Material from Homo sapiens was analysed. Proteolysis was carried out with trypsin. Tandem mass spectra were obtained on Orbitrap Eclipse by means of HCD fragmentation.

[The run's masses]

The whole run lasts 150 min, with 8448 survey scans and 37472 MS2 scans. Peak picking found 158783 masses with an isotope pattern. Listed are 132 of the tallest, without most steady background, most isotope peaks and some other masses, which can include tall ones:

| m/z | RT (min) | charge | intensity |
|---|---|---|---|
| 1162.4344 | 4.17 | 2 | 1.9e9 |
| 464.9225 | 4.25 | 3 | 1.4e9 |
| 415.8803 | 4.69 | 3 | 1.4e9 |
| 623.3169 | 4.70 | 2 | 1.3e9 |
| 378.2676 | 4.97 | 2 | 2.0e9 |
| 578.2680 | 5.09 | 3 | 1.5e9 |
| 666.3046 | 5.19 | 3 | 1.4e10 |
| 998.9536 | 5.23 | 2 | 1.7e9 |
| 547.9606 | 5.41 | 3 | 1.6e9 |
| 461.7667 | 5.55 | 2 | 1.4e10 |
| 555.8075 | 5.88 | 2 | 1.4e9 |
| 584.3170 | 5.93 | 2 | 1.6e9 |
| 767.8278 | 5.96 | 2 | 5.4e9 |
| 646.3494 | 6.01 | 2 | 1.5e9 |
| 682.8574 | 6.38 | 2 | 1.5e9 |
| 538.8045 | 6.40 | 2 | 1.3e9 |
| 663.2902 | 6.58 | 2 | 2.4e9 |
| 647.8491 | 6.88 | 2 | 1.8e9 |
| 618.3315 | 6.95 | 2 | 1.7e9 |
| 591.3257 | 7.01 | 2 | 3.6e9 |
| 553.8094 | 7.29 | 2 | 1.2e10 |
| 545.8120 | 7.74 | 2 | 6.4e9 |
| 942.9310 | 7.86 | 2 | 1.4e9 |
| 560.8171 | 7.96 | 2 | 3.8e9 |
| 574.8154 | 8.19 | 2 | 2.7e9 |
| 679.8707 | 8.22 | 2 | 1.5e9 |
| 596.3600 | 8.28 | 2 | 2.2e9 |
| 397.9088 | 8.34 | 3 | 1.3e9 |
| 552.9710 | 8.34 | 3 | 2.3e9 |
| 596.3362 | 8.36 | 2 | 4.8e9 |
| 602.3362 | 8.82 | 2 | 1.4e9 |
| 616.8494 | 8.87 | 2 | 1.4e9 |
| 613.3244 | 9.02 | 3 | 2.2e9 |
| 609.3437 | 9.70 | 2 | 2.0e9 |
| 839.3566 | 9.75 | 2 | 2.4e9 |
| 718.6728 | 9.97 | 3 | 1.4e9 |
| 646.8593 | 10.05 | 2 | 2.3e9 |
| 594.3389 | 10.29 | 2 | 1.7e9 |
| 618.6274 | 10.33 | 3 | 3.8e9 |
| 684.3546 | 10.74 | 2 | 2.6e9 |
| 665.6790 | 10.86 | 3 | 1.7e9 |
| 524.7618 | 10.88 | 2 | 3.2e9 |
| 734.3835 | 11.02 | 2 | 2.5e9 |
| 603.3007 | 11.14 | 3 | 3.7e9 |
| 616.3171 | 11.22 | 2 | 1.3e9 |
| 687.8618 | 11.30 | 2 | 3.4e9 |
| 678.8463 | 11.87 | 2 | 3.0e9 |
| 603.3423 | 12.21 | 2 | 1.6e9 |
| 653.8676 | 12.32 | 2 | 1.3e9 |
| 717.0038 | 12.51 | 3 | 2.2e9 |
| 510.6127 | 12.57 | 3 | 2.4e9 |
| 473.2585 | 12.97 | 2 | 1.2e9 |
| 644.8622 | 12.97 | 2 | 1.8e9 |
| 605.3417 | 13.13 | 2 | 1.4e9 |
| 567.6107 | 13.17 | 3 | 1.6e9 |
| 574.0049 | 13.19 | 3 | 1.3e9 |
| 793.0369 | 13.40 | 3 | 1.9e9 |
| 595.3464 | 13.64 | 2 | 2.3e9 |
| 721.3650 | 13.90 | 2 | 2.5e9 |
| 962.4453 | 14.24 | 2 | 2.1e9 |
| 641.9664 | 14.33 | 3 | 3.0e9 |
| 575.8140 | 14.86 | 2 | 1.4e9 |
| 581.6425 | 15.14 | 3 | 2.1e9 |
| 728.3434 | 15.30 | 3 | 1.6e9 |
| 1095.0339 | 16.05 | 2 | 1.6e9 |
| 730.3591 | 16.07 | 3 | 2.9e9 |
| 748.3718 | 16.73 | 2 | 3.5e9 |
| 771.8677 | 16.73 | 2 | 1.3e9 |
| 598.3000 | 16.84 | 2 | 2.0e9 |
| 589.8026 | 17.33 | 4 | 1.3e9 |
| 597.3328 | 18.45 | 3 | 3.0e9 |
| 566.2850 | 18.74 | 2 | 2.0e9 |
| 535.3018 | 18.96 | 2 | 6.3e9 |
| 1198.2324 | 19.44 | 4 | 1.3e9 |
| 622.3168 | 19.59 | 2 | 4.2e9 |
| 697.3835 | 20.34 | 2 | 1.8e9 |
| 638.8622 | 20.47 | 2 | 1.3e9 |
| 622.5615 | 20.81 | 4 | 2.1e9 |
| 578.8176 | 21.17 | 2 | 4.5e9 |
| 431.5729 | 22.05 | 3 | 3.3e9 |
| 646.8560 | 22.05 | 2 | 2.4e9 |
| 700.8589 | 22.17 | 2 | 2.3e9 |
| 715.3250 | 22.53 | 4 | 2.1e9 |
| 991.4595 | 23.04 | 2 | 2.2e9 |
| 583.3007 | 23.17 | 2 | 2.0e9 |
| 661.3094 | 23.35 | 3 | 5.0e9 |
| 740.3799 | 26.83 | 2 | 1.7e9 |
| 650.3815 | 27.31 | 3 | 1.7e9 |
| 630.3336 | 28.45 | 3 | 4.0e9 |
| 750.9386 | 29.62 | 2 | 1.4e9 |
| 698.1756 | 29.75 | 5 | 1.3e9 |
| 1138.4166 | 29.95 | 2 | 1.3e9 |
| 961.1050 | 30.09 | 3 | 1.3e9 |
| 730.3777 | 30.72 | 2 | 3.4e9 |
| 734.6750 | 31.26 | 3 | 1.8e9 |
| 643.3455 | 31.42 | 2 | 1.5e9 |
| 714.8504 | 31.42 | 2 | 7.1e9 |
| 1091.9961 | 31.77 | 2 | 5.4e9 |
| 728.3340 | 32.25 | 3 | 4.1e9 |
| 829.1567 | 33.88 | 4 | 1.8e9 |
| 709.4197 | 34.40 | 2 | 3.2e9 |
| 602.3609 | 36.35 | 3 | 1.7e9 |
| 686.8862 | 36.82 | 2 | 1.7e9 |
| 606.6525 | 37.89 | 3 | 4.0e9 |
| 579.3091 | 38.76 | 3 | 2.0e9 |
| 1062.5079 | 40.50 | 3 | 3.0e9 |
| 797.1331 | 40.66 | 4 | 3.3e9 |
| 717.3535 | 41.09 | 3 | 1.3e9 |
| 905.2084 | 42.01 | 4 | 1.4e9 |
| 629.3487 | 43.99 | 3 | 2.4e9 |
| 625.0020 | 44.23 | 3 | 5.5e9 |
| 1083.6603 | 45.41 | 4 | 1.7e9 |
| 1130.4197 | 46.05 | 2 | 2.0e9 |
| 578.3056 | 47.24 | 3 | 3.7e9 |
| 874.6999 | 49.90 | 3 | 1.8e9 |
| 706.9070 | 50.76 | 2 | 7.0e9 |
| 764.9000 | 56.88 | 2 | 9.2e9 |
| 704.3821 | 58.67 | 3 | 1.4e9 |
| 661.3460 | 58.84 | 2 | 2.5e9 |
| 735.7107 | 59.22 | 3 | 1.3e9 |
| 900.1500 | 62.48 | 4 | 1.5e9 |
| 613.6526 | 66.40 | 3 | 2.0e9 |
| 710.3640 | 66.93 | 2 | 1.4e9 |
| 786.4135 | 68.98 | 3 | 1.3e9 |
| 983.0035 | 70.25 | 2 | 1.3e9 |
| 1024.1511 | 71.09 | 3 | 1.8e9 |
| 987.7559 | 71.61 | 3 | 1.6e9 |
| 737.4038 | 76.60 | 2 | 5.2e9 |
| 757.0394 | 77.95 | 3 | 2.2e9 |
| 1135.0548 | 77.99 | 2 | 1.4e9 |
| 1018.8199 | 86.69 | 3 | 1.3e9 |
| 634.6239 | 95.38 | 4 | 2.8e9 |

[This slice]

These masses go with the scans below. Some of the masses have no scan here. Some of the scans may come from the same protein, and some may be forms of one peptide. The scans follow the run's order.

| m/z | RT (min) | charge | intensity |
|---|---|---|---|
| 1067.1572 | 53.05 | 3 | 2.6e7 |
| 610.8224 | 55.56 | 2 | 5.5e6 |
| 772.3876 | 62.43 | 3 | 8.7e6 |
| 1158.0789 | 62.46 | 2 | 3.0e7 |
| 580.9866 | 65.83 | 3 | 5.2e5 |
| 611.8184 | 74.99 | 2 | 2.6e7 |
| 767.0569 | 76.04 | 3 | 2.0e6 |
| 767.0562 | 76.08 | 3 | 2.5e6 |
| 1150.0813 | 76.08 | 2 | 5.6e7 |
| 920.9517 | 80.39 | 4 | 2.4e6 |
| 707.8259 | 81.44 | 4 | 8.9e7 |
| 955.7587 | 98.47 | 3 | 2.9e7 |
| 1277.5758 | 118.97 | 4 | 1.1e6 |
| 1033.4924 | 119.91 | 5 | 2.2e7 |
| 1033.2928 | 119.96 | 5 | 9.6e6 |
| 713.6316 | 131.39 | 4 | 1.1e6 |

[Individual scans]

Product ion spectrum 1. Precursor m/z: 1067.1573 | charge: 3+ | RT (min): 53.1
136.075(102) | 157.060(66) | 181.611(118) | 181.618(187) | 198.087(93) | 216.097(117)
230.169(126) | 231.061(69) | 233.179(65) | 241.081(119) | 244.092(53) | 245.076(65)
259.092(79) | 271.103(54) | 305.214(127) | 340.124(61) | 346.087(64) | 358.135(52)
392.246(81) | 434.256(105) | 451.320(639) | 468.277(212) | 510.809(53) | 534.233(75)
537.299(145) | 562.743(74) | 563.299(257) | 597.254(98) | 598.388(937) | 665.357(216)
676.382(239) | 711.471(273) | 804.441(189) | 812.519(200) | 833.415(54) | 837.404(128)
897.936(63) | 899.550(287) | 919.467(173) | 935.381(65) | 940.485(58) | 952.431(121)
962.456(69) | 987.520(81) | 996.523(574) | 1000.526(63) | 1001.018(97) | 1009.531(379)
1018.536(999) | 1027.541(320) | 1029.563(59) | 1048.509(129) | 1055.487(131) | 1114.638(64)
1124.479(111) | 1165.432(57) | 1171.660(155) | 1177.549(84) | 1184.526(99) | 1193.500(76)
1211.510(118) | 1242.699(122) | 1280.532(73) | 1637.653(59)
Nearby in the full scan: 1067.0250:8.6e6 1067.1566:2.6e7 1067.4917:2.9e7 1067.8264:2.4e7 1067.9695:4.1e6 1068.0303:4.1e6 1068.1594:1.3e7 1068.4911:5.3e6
Interpretation: (+304.21)-YS(+79.97)QGDDDGSSSSGGSSVAGSQSTLFK(+304.21) [99%]
From: SUN domain-containing protein 2 (SUN2, Q9UH99)
Interpreted peaks: 136.075 [imm(Y)] | 198.087 [int(AGS-H2O)] | 216.097 [int(AGS)] | 305.214 [tag ion] | 346.087 [int(DDD)] | 451.320 [y1] | 468.277 [b1] | 537.299 [b2-H3PO4] | 598.388 [y2] | 665.357 [b3-H3PO4] | 711.471 [y3] | 812.519 [y4] | 837.404 [b5-H3PO4] | 899.550 [y5] | 935.381 [b5] | 952.431 [b6-H3PO4] | 1114.638 [y7] | 1124.479 [b8-H3PO4] | 1165.432 [b7] | 1171.660 [y8] | 1211.510 [b9-H3PO4] | 1242.699 [y9]

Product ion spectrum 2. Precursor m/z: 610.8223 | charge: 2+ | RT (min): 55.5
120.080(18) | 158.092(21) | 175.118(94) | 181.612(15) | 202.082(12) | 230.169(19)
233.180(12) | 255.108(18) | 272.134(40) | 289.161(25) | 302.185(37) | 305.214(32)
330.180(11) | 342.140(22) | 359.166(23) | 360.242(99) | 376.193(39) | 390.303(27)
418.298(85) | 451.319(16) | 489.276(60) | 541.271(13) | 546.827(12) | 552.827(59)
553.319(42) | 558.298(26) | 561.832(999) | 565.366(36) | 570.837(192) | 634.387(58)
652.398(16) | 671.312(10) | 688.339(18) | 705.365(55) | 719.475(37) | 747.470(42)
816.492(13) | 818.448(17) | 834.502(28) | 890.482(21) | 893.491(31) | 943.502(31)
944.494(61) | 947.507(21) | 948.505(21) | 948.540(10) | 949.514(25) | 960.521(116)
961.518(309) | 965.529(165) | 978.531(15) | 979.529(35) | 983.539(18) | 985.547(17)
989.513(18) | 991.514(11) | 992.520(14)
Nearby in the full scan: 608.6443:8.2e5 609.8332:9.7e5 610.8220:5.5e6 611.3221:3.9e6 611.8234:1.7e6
Interpretation: (+304.21)-LFS(+79.97)ISNR [99%]
From: G-protein coupled receptor 161 (GPR161, Q8N6U8)
Interpreted peaks: 120.080 [imm(F)] | 158.092 [y1-NH3] | 175.118 [y1] | 202.082 [int(SN)] | 272.134 [y2-NH3] | 289.161 [y2] | 305.214 [tag ion] | 359.166 [y3-NH3] | 376.193 [y3] | 390.303 [a1] | 418.298 [b1] | 489.276 [y4] | 558.298 [y5-H3PO4] | 561.832 [parent-H3PO4^2+] | 565.366 [b2] | 634.387 [b3-H3PO4] | 705.365 [y6-H3PO4] | 747.470 [b4-H3PO4] | 834.502 [b5-H3PO4] | 948.540 [b6-H3PO4]

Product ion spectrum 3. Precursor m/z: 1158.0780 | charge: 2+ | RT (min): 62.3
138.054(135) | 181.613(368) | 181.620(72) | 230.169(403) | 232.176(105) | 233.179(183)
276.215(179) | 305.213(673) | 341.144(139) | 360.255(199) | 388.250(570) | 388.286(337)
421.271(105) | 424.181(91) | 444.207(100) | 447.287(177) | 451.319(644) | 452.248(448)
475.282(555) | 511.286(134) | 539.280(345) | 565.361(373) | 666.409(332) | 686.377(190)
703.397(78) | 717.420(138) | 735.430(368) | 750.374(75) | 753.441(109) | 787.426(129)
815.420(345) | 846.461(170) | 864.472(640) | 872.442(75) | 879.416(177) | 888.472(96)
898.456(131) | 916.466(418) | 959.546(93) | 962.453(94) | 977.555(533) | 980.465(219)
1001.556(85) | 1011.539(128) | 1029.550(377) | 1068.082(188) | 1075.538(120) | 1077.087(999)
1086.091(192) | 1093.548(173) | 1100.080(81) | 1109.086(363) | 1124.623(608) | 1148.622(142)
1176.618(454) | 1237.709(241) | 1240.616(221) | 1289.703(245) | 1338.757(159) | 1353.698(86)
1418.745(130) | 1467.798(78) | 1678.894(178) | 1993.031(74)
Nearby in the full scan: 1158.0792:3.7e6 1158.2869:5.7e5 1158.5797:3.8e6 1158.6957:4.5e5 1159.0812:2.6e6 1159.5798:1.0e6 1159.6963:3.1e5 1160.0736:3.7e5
Interpretation: (+304.21)-M(+15.99)SPNETLFLES(+79.97)TNK(+304.21) [95%]
From: Ras-related GTP-binding protein C (RRAGC, Q9HB90) (or a close relative)
Interpreted peaks: 305.213 [tag ion] | 341.144 [int(PNE)] | 451.319 [y1] | 452.248 [b1] | 475.282 [b2-CH4SO] | 511.286 [a2] | 539.280 [b2] | 565.361 [y2] | 666.409 [y3] | 686.377 [b4-CH4SO] | 735.430 [y4-H3PO4] | 750.374 [b4] | 815.420 [b5-CH4SO] | 864.472 [y5-H3PO4] | 879.416 [b5] | 916.466 [b6-CH4SO] | 962.453 [y5] | 977.555 [y6-H3PO4] | 980.465 [b6] | 1029.550 [b7-CH4SO] | 1075.538 [y6] | 1093.548 [b7] | 1109.086 [parent-H3PO4^2+] | 1124.623 [y7-H3PO4] | 1176.618 [b8-CH4SO] | 1237.709 [y8-H3PO4] | 1240.616 [b8] | 1289.703 [b9-CH4SO] | 1338.757 [y9-H3PO4] | 1353.698 [b9] | 1418.745 [b10-CH4SO] | 1467.798 [y10-H3PO4] | 1678.894 [y12-H3PO4]

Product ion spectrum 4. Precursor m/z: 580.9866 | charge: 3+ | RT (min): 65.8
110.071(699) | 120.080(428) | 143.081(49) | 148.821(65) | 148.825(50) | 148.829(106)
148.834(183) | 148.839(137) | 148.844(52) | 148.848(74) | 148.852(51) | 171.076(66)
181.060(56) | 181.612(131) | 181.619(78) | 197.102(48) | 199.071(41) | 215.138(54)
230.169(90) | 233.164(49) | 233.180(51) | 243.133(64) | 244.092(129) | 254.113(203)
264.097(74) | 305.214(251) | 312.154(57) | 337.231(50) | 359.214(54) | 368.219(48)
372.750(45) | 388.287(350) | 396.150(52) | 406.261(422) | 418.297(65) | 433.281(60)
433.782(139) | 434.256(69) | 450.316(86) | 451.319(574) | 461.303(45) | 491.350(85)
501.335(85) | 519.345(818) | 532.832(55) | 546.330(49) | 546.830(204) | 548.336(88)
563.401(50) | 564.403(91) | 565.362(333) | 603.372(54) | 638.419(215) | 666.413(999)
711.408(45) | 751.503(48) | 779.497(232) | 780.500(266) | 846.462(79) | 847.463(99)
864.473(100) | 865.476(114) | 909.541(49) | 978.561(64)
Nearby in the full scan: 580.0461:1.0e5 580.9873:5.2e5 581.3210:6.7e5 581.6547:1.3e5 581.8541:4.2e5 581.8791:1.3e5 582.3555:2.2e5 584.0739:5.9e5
Against scan 3, this peptide measures about 574.20 Da lighter. Shared peaks include scan 3's y1 and y2. Shifted by that mass: that scan's b6 to 406.261 (b1 here), b7 to 519.345 (b2 here), b8 to 666.413 (b3 here), b9 to 779.497 (b4 here).
Interpretation: (+304.21)-TLFLEST(+79.97)NK(+304.21) [95%]
From: Ras-related GTP-binding protein C (RRAGC, Q9HB90) (or a close relative)
Interpreted peaks: 120.080 [imm(F)] | 215.138 [int(LE-CO)] | 243.133 [int(LE)] | 305.214 [tag ion] | 368.219 [y4-H3PO4^2+] | 406.261 [b1] | 451.319 [y1] | 491.350 [a2] | 501.335 [b2-H2O] | 519.345 [b2] | 565.362 [y2] | 638.419 [a3] | 666.413 [b3] | 751.503 [a4] | 779.497 [b4] | 864.473 [y5-H3PO4]

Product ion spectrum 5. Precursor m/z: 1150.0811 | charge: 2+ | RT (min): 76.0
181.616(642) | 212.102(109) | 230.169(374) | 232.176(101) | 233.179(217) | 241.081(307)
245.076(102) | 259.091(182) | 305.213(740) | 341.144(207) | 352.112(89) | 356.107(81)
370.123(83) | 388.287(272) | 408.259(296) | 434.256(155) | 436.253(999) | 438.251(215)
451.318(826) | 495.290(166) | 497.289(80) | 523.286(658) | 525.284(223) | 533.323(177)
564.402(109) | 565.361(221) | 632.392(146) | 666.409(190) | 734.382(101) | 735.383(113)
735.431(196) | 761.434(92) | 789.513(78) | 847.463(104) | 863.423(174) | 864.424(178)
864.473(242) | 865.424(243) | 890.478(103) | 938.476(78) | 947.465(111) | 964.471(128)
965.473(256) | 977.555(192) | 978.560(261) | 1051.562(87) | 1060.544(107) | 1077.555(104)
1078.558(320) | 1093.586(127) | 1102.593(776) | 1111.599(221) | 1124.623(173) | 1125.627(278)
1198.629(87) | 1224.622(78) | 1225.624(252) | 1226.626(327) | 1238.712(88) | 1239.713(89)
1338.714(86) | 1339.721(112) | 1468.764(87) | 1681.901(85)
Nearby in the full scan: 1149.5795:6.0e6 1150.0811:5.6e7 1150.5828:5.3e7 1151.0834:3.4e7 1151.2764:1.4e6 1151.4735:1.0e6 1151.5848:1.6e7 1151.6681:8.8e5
Against scan 3, the neutral mass is about 15.99 Da lighter. The peaks in common include that scan's y1, y2 and y3. Moved by the same mass: that scan's b1 to 436.253, b2 to 523.286, b4 to 734.382, b5 to 863.423, b6 to 964.471.
Interpretation: (+304.21)-MSPNETLFLES(+79.97)TNK(+304.21) [98%]
From: Ras-related GTP-binding protein C (RRAGC, Q9HB90) (or a close relative)
Interpreted peaks: 305.213 [tag ion] | 341.144 [int(PNE)] | 408.259 [a1] | 436.253 [b1] | 451.318 [y1] | 495.290 [a2] | 523.286 [b2] | 565.361 [y2] | 666.409 [y3] | 734.382 [b4] | 735.431 [y4-H3PO4] | 863.423 [b5] | 864.424 [b5 isotope] | 864.473 [y5-H3PO4] | 964.471 [b6] | 977.555 [y6-H3PO4] | 1077.555 [b7] | 1124.623 [y7-H3PO4] | 1224.622 [b8]

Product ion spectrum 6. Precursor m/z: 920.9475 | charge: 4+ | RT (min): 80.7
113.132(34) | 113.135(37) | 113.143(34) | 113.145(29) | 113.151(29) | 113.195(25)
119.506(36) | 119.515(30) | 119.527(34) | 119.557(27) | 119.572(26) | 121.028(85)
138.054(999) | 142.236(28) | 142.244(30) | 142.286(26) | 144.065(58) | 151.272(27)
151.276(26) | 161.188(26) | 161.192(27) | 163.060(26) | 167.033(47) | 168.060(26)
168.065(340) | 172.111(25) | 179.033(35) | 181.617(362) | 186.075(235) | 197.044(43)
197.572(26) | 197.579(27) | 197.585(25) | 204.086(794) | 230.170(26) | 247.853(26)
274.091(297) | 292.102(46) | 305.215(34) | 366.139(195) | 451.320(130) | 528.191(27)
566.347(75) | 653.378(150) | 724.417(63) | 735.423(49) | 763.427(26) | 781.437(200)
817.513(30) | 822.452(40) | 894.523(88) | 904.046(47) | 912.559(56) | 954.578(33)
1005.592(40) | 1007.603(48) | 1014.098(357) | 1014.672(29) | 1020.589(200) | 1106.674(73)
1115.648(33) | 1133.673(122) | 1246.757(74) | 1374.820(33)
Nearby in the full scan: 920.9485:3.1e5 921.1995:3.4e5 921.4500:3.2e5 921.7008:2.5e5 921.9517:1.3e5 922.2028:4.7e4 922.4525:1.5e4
Interpretation: (+304.21)-NLSVVILGASDK(+304.21), glycosylated (about 1857 Da of glycan, composition uncertain) [90%]
From: Cadherin-13 (CDH13, P55290)
Interpreted peaks: 138.054 [HexNAc fragment] | 144.065 [HexNAc fragment] | 168.065 [HexNAc-2H2O] | 186.075 [HexNAc-H2O] | 204.086 [HexNAc] | 274.091 [NeuAc-H2O] | 292.102 [NeuAc] | 305.215 [tag ion] | 366.139 [HexHexNAc] | 451.320 [y1] | 528.191 [Hex2HexNAc] | 566.347 [y2] | 653.378 [y3] | 724.417 [y4] | 763.427 [y5-H2O] | 781.437 [y5] | 817.513 [b5] | 894.523 [y6] | 912.559 [Y0^2+] | 1007.603 [y7] | 1014.098 [Y1^2+] | 1106.674 [y8]

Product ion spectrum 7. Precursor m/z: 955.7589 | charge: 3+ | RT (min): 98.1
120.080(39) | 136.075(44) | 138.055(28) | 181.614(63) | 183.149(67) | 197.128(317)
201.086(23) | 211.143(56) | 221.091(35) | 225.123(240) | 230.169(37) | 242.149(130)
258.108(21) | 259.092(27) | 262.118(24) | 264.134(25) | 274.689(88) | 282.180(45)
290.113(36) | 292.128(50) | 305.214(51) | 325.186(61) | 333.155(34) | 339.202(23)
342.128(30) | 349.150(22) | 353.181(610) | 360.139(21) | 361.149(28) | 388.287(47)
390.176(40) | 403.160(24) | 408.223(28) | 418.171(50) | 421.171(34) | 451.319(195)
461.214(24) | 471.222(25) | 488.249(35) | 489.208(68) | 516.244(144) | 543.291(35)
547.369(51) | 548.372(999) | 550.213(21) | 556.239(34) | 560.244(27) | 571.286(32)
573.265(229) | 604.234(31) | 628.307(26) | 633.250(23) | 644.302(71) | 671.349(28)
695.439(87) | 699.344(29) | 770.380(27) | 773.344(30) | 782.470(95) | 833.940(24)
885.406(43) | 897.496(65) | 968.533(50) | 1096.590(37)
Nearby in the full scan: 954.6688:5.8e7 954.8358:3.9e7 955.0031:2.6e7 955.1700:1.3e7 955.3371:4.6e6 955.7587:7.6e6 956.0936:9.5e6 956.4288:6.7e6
Interpretation: (+42.01)-S(+79.97)LQYGAEETPLAGS(+79.97)YGAADSFPK(+304.21) [65%] or (+42.01)-S(+79.97)LQYGAEET(+79.97)PLAGSYGAADSFPK(+304.21) [30%]
The site of the modification is ambiguous.
From: Ras-related GTP-binding protein C (RRAGC, Q9HB90)
Interpreted peaks for the first candidate: 120.080 [imm(F)] | 136.075 [imm(Y)] | 183.149 [int(PL-CO)] | 201.086 [int(AE)] | 211.143 [int(PL)] | 221.091 [int(YG)] | 225.123 [b2-H3PO4] | 242.149 [int(LQ)] | 258.108 [int(GAE)] | 259.092 [int(EE)] | 264.134 [int(QY-CO)] | 274.689 [y2^2+] | 282.180 [int(PLA)] | 292.128 [int(QY)] | 305.214 [tag ion] | 339.202 [int(PLAG)] | 342.128 [int(EET-H2O)] | 349.150 [int(QYG)] | 353.181 [b3-H3PO4] | 360.139 [int(EET)] | 421.171 [int(YGAE)] | 451.319 [y1] | 516.244 [b4-H3PO4] | 548.372 [y2] | 573.265 [b5-H3PO4] | 644.302 [b6-H3PO4] | 695.439 [y3] | 773.344 [b7-H3PO4] | 782.470 [y4] | 833.940 [y14-H3PO4^2+] | 897.496 [y5] | 968.533 [y6] | 1096.590 [y8]

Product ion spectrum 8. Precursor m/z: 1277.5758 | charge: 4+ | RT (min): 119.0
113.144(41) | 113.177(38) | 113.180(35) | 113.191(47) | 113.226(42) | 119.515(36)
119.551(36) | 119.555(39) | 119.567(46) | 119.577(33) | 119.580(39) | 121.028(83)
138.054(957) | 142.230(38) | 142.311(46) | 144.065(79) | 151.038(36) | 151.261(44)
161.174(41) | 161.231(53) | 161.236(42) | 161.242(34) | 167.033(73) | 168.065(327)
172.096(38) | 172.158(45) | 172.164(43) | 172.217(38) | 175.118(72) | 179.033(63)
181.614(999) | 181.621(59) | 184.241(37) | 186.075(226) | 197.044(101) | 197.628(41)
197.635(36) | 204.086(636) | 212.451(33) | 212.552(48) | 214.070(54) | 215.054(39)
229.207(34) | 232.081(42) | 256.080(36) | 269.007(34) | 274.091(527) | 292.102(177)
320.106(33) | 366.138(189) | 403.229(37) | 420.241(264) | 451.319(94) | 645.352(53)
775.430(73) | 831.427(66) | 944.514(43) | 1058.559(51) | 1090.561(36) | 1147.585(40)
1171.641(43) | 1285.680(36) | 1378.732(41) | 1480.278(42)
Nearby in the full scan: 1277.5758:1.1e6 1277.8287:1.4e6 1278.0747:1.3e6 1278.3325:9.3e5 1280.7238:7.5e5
Interpretation: (+304.21)-DPAGWLNINPINGTVDTTAVLDR, glycosylated (about 2351 Da of glycan, composition uncertain) [90%]
From: Cadherin-13 (CDH13, P55290)
Interpreted peaks: 138.054 [HexNAc fragment] | 144.065 [HexNAc fragment] | 168.065 [HexNAc-2H2O] | 175.118 [y1] | 186.075 [HexNAc-H2O] | 204.086 [HexNAc] | 366.138 [HexHexNAc] | 403.229 [y3] | 420.241 [b1] | 645.352 [b4] | 775.430 [y7] | 831.427 [b5] | 944.514 [b6] | 1058.559 [b7] | 1090.561 [y10] | 1147.585 [y11] | 1171.641 [b8] | 1285.680 [b9] | 1378.732 [Y0^2+] | 1480.278 [Y1^2+]

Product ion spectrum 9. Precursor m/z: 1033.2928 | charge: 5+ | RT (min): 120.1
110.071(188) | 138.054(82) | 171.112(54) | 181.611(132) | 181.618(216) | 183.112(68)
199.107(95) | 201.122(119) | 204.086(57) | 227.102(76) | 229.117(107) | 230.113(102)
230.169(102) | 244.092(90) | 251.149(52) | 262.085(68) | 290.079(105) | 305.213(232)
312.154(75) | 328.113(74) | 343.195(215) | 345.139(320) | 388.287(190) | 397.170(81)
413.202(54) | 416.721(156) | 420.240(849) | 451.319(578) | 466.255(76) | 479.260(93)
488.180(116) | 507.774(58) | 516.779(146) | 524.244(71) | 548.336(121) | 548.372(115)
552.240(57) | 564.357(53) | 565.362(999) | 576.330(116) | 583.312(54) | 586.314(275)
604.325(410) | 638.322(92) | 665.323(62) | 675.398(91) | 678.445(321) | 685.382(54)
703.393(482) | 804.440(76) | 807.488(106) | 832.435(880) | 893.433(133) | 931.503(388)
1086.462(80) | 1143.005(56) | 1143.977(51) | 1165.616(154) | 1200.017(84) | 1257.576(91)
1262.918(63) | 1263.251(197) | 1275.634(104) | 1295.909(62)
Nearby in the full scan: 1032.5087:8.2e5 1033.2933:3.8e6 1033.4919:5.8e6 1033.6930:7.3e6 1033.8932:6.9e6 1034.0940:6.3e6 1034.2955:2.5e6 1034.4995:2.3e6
Interpretation: (+304.21)-DPSVEVTQDLIDESEEERFEEMPETS(+79.97)HLIDLPTC(+57.02)ELNK(+304.21) [40%] or (+304.21)-DPSVEVTQDLIDES(+79.97)EEERFEEMPETSHLIDLPTC(+57.02)ELNK(+304.21) [30%] or (+304.21)-DPSVEVTQDLIDESEEERFEEMPET(+79.97)SHLIDLPTC(+57.02)ELNK(+304.21) [20%]
The site of the modification is ambiguous.
From: Serine/threonine-protein phosphatase 4 regulatory subunit 3B (PPP4R3B, Q5MIZ7)
Interpreted peaks for the first candidate: 110.071 [imm(H)] | 171.112 [int(PT-CO)] | 183.112 [int(VT-H2O)] | 199.107 [int(PT)] | 201.122 [int(VT)] | 227.102 [int(PE)] | 229.117 [int(VE)] | 230.113 [int(TQ)] | 244.092 [int(QD)] | 251.149 [int(HL)] | 262.085 [int(TC(+57.02))] | 290.079 [int(C(+57.02)E)] | 305.213 [tag ion] | 345.139 [int(TQD)] | 413.202 [int(PSVE)] | 420.240 [b1] | 451.319 [y1] | 479.260 [int(HLID)] | 488.180 [int(PTC(+57.02)E)] | 548.336 [y2-NH3] | 565.362 [y2] | 576.330 [a3] | 583.312 [y7^2+] | 604.325 [b3] | 675.398 [a4] | 678.445 [y3] | 685.382 [b4-H2O] | 703.393 [b4] | 804.440 [a5] | 807.488 [y4] | 832.435 [b5] | 931.503 [b6] | 1165.616 [y7] | 1275.634 [b9]

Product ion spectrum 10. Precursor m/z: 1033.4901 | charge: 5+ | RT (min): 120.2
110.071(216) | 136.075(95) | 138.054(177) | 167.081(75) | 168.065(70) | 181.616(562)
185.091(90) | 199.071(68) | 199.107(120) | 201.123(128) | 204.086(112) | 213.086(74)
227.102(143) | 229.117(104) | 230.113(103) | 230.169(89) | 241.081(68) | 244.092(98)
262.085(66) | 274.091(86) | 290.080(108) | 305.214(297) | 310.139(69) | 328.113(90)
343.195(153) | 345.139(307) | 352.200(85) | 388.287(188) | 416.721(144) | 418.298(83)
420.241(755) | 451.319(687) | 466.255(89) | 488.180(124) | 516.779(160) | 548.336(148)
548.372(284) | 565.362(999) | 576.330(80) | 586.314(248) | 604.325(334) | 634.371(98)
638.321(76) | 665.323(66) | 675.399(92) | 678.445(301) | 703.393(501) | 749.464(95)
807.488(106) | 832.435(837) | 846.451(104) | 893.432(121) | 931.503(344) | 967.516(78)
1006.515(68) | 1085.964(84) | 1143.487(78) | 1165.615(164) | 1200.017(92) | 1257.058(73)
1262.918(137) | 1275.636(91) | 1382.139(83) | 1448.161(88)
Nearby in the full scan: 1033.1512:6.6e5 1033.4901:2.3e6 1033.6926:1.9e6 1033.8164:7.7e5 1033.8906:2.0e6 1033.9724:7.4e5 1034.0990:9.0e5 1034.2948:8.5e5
Interpretation: (+304.21)-DPSVEVTQDLIDES(+79.97)EEERFEEMPETSHLIDLPTC(+57.02)ELNK(+304.21) as its M+1 isotope [70%] or (+304.21)-DPSVEVTQDLIDESEEERFEEMPETS(+79.97)HLIDLPTC(+57.02)ELNK(+304.21) as its M+1 isotope [10%] or (+304.21)-DPSVEVTQDLIDESEEERFEEMPET(+79.97)SHLIDLPTC(+57.02)ELNK(+304.21) as its M+1 isotope [5%]
The site of the modification is ambiguous.
From: Serine/threonine-protein phosphatase 4 regulatory subunit 3B (PPP4R3B, Q5MIZ7)
Interpreted peaks for the first candidate: 110.071 [imm(H)] | 167.081 [int(PS-H2O)] | 185.091 [int(PS)] | 199.107 [int(PT)] | 201.123 [int(VT)] | 227.102 [int(PE)] | 229.117 [int(VE)] | 230.113 [int(TQ)] | 244.092 [int(QD)] | 262.085 [int(TC(+57.02))] | 290.080 [int(C(+57.02)E)] | 305.214 [tag ion] | 345.139 [int(TQD)] | 420.241 [b1] | 451.319 [y1] | 488.180 [int(PTC(+57.02)E)] | 548.336 [y2-NH3] | 565.362 [y2] | 576.330 [a3] | 604.325 [b3] | 665.323 [int(PETSHL)] | 675.399 [a4] | 678.445 [y3] | 703.393 [b4] | 807.488 [y4] | 832.435 [b5] | 931.503 [b6] | 967.516 [y5] | 1165.615 [y7] | 1275.636 [b9] | 1382.139 [b21-H3PO4^2+]

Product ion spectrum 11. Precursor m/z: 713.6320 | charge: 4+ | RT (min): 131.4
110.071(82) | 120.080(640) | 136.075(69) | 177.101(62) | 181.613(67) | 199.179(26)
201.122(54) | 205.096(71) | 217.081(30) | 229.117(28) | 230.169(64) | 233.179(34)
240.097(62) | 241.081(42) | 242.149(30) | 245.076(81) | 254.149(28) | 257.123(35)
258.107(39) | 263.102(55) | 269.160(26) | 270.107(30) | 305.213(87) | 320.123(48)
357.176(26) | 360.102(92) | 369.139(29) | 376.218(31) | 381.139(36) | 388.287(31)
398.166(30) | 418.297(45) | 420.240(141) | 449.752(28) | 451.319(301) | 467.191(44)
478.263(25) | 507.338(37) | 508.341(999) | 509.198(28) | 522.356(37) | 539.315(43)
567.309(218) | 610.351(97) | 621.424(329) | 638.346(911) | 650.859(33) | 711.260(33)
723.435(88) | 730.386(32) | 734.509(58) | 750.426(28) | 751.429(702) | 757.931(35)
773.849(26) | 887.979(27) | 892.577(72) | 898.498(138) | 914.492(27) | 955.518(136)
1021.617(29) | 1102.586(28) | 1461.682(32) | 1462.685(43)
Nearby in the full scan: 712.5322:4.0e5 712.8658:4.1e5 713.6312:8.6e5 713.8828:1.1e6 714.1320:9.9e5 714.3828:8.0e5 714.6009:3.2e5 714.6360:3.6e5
Interpretation: (+304.21)-DFAIFGFDEDLQQEGTLLGK(+304.21) [99%]
From: SUN domain-containing protein 2 (SUN2, Q9UH99)
Interpreted peaks: 120.080 [imm(F)] | 177.101 [int(FG-CO)] | 201.122 [int(DL-CO)] | 205.096 [int(FG)] | 217.081 [int(DE-CO)] | 229.117 [int(DL)] | 240.097 [int(QE-H2O)] | 242.149 [int(LQ)] | 245.076 [int(DE)] | 257.123 [int(QQ)] | 258.107 [int(QE)] | 263.102 [int(FD)] | 305.213 [tag ion] | 320.123 [int(GFD)] | 357.176 [int(DLQ)] | 360.102 [int(DED)] | 420.240 [b1] | 451.319 [y1] | 467.191 [int(FGFD)] | 508.341 [y2] | 539.315 [a2] | 567.309 [b2] | 610.351 [a3] | 621.424 [y3] | 638.346 [b3] | 723.435 [a4] | 734.509 [y4] | 751.429 [b4] | 892.577 [y6] | 898.498 [b5] | 955.518 [b6] | 1021.617 [y7] | 1102.586 [b7] | 1461.682 [b10] | 1462.685 [b10 isotope]

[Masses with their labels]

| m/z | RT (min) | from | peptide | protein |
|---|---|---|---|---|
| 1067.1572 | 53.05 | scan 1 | (+304.21)-YS(+79.97)QGDDDGSSSSGGSSVAGSQSTLFK(+304.21) | SUN2 |
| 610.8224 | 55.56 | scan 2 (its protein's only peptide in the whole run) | (+304.21)-LFS(+79.97)ISNR | GPR161 (rests on one peptide) |
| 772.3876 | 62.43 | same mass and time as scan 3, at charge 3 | (+304.21)-M(+15.99)SPNETLFLES(+79.97)TNK(+304.21) | RRAGC (or a close relative) |
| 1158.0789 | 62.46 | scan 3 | (+304.21)-M(+15.99)SPNETLFLES(+79.97)TNK(+304.21) | RRAGC (or a close relative) |
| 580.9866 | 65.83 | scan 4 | (+304.21)-TLFLEST(+79.97)NK(+304.21) | RRAGC (or a close relative) |
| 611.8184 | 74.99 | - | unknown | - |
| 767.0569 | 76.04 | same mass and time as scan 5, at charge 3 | (+304.21)-MSPNETLFLES(+79.97)TNK(+304.21) | RRAGC (or a close relative) |
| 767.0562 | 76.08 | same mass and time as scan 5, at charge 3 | (+304.21)-MSPNETLFLES(+79.97)TNK(+304.21) | RRAGC (or a close relative) |
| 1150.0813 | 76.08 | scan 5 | (+304.21)-MSPNETLFLES(+79.97)TNK(+304.21) | RRAGC (or a close relative) |
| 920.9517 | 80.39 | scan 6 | (+304.21)-NLSVVILGASDK(+304.21) with an N-glycan of about 1857 Da, composition not settled | CDH13 |
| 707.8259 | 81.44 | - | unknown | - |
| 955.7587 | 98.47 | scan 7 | (+42.01)-S(+79.97)LQYGAEETPLAGS(+79.97)YGAADSFPK(+304.21) (site uncertain) | RRAGC |
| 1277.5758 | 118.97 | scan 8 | (+304.21)-DPAGWLNINPINGTVDTTAVLDR carrying about 2351 Da of N-glycan of unsettled composition | CDH13 |
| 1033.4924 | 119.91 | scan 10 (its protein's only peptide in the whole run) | (+304.21)-DPSVEVTQDLIDES(+79.97)EEERFEEMPETSHLIDLPTC(+57.02)ELNK(+304.21) as its M+1 isotope (site uncertain) | PPP4R3B (rests on one peptide) |
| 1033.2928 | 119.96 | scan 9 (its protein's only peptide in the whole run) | (+304.21)-DPSVEVTQDLIDESEEERFEEMPETS(+79.97)HLIDLPTC(+57.02)ELNK(+304.21) (site uncertain) | PPP4R3B (rests on one peptide) |
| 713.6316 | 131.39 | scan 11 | (+304.21)-DFAIFGFDEDLQQEGTLLGK(+304.21) | SUN2 |

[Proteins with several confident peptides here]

- Scans 1 and 11: 2 peptides of SUN domain-containing protein 2 (SUN2, Q9UH99). These scans cover residues 11-36 and 645-664 of its 717 residues.
- Scans 3, 4, 5 and 7: 3 peptides of Ras-related GTP-binding protein C (RRAGC, Q9HB90). These scans cover residues 2-24 and 85-98 of its 399 residues. 2 of the peptides could also come from a close relative.
- Scans 6 and 8: 2 peptides of Cadherin-13 (CDH13, P55290). These scans cover residues 519-541 and 598-609 of its 713 residues.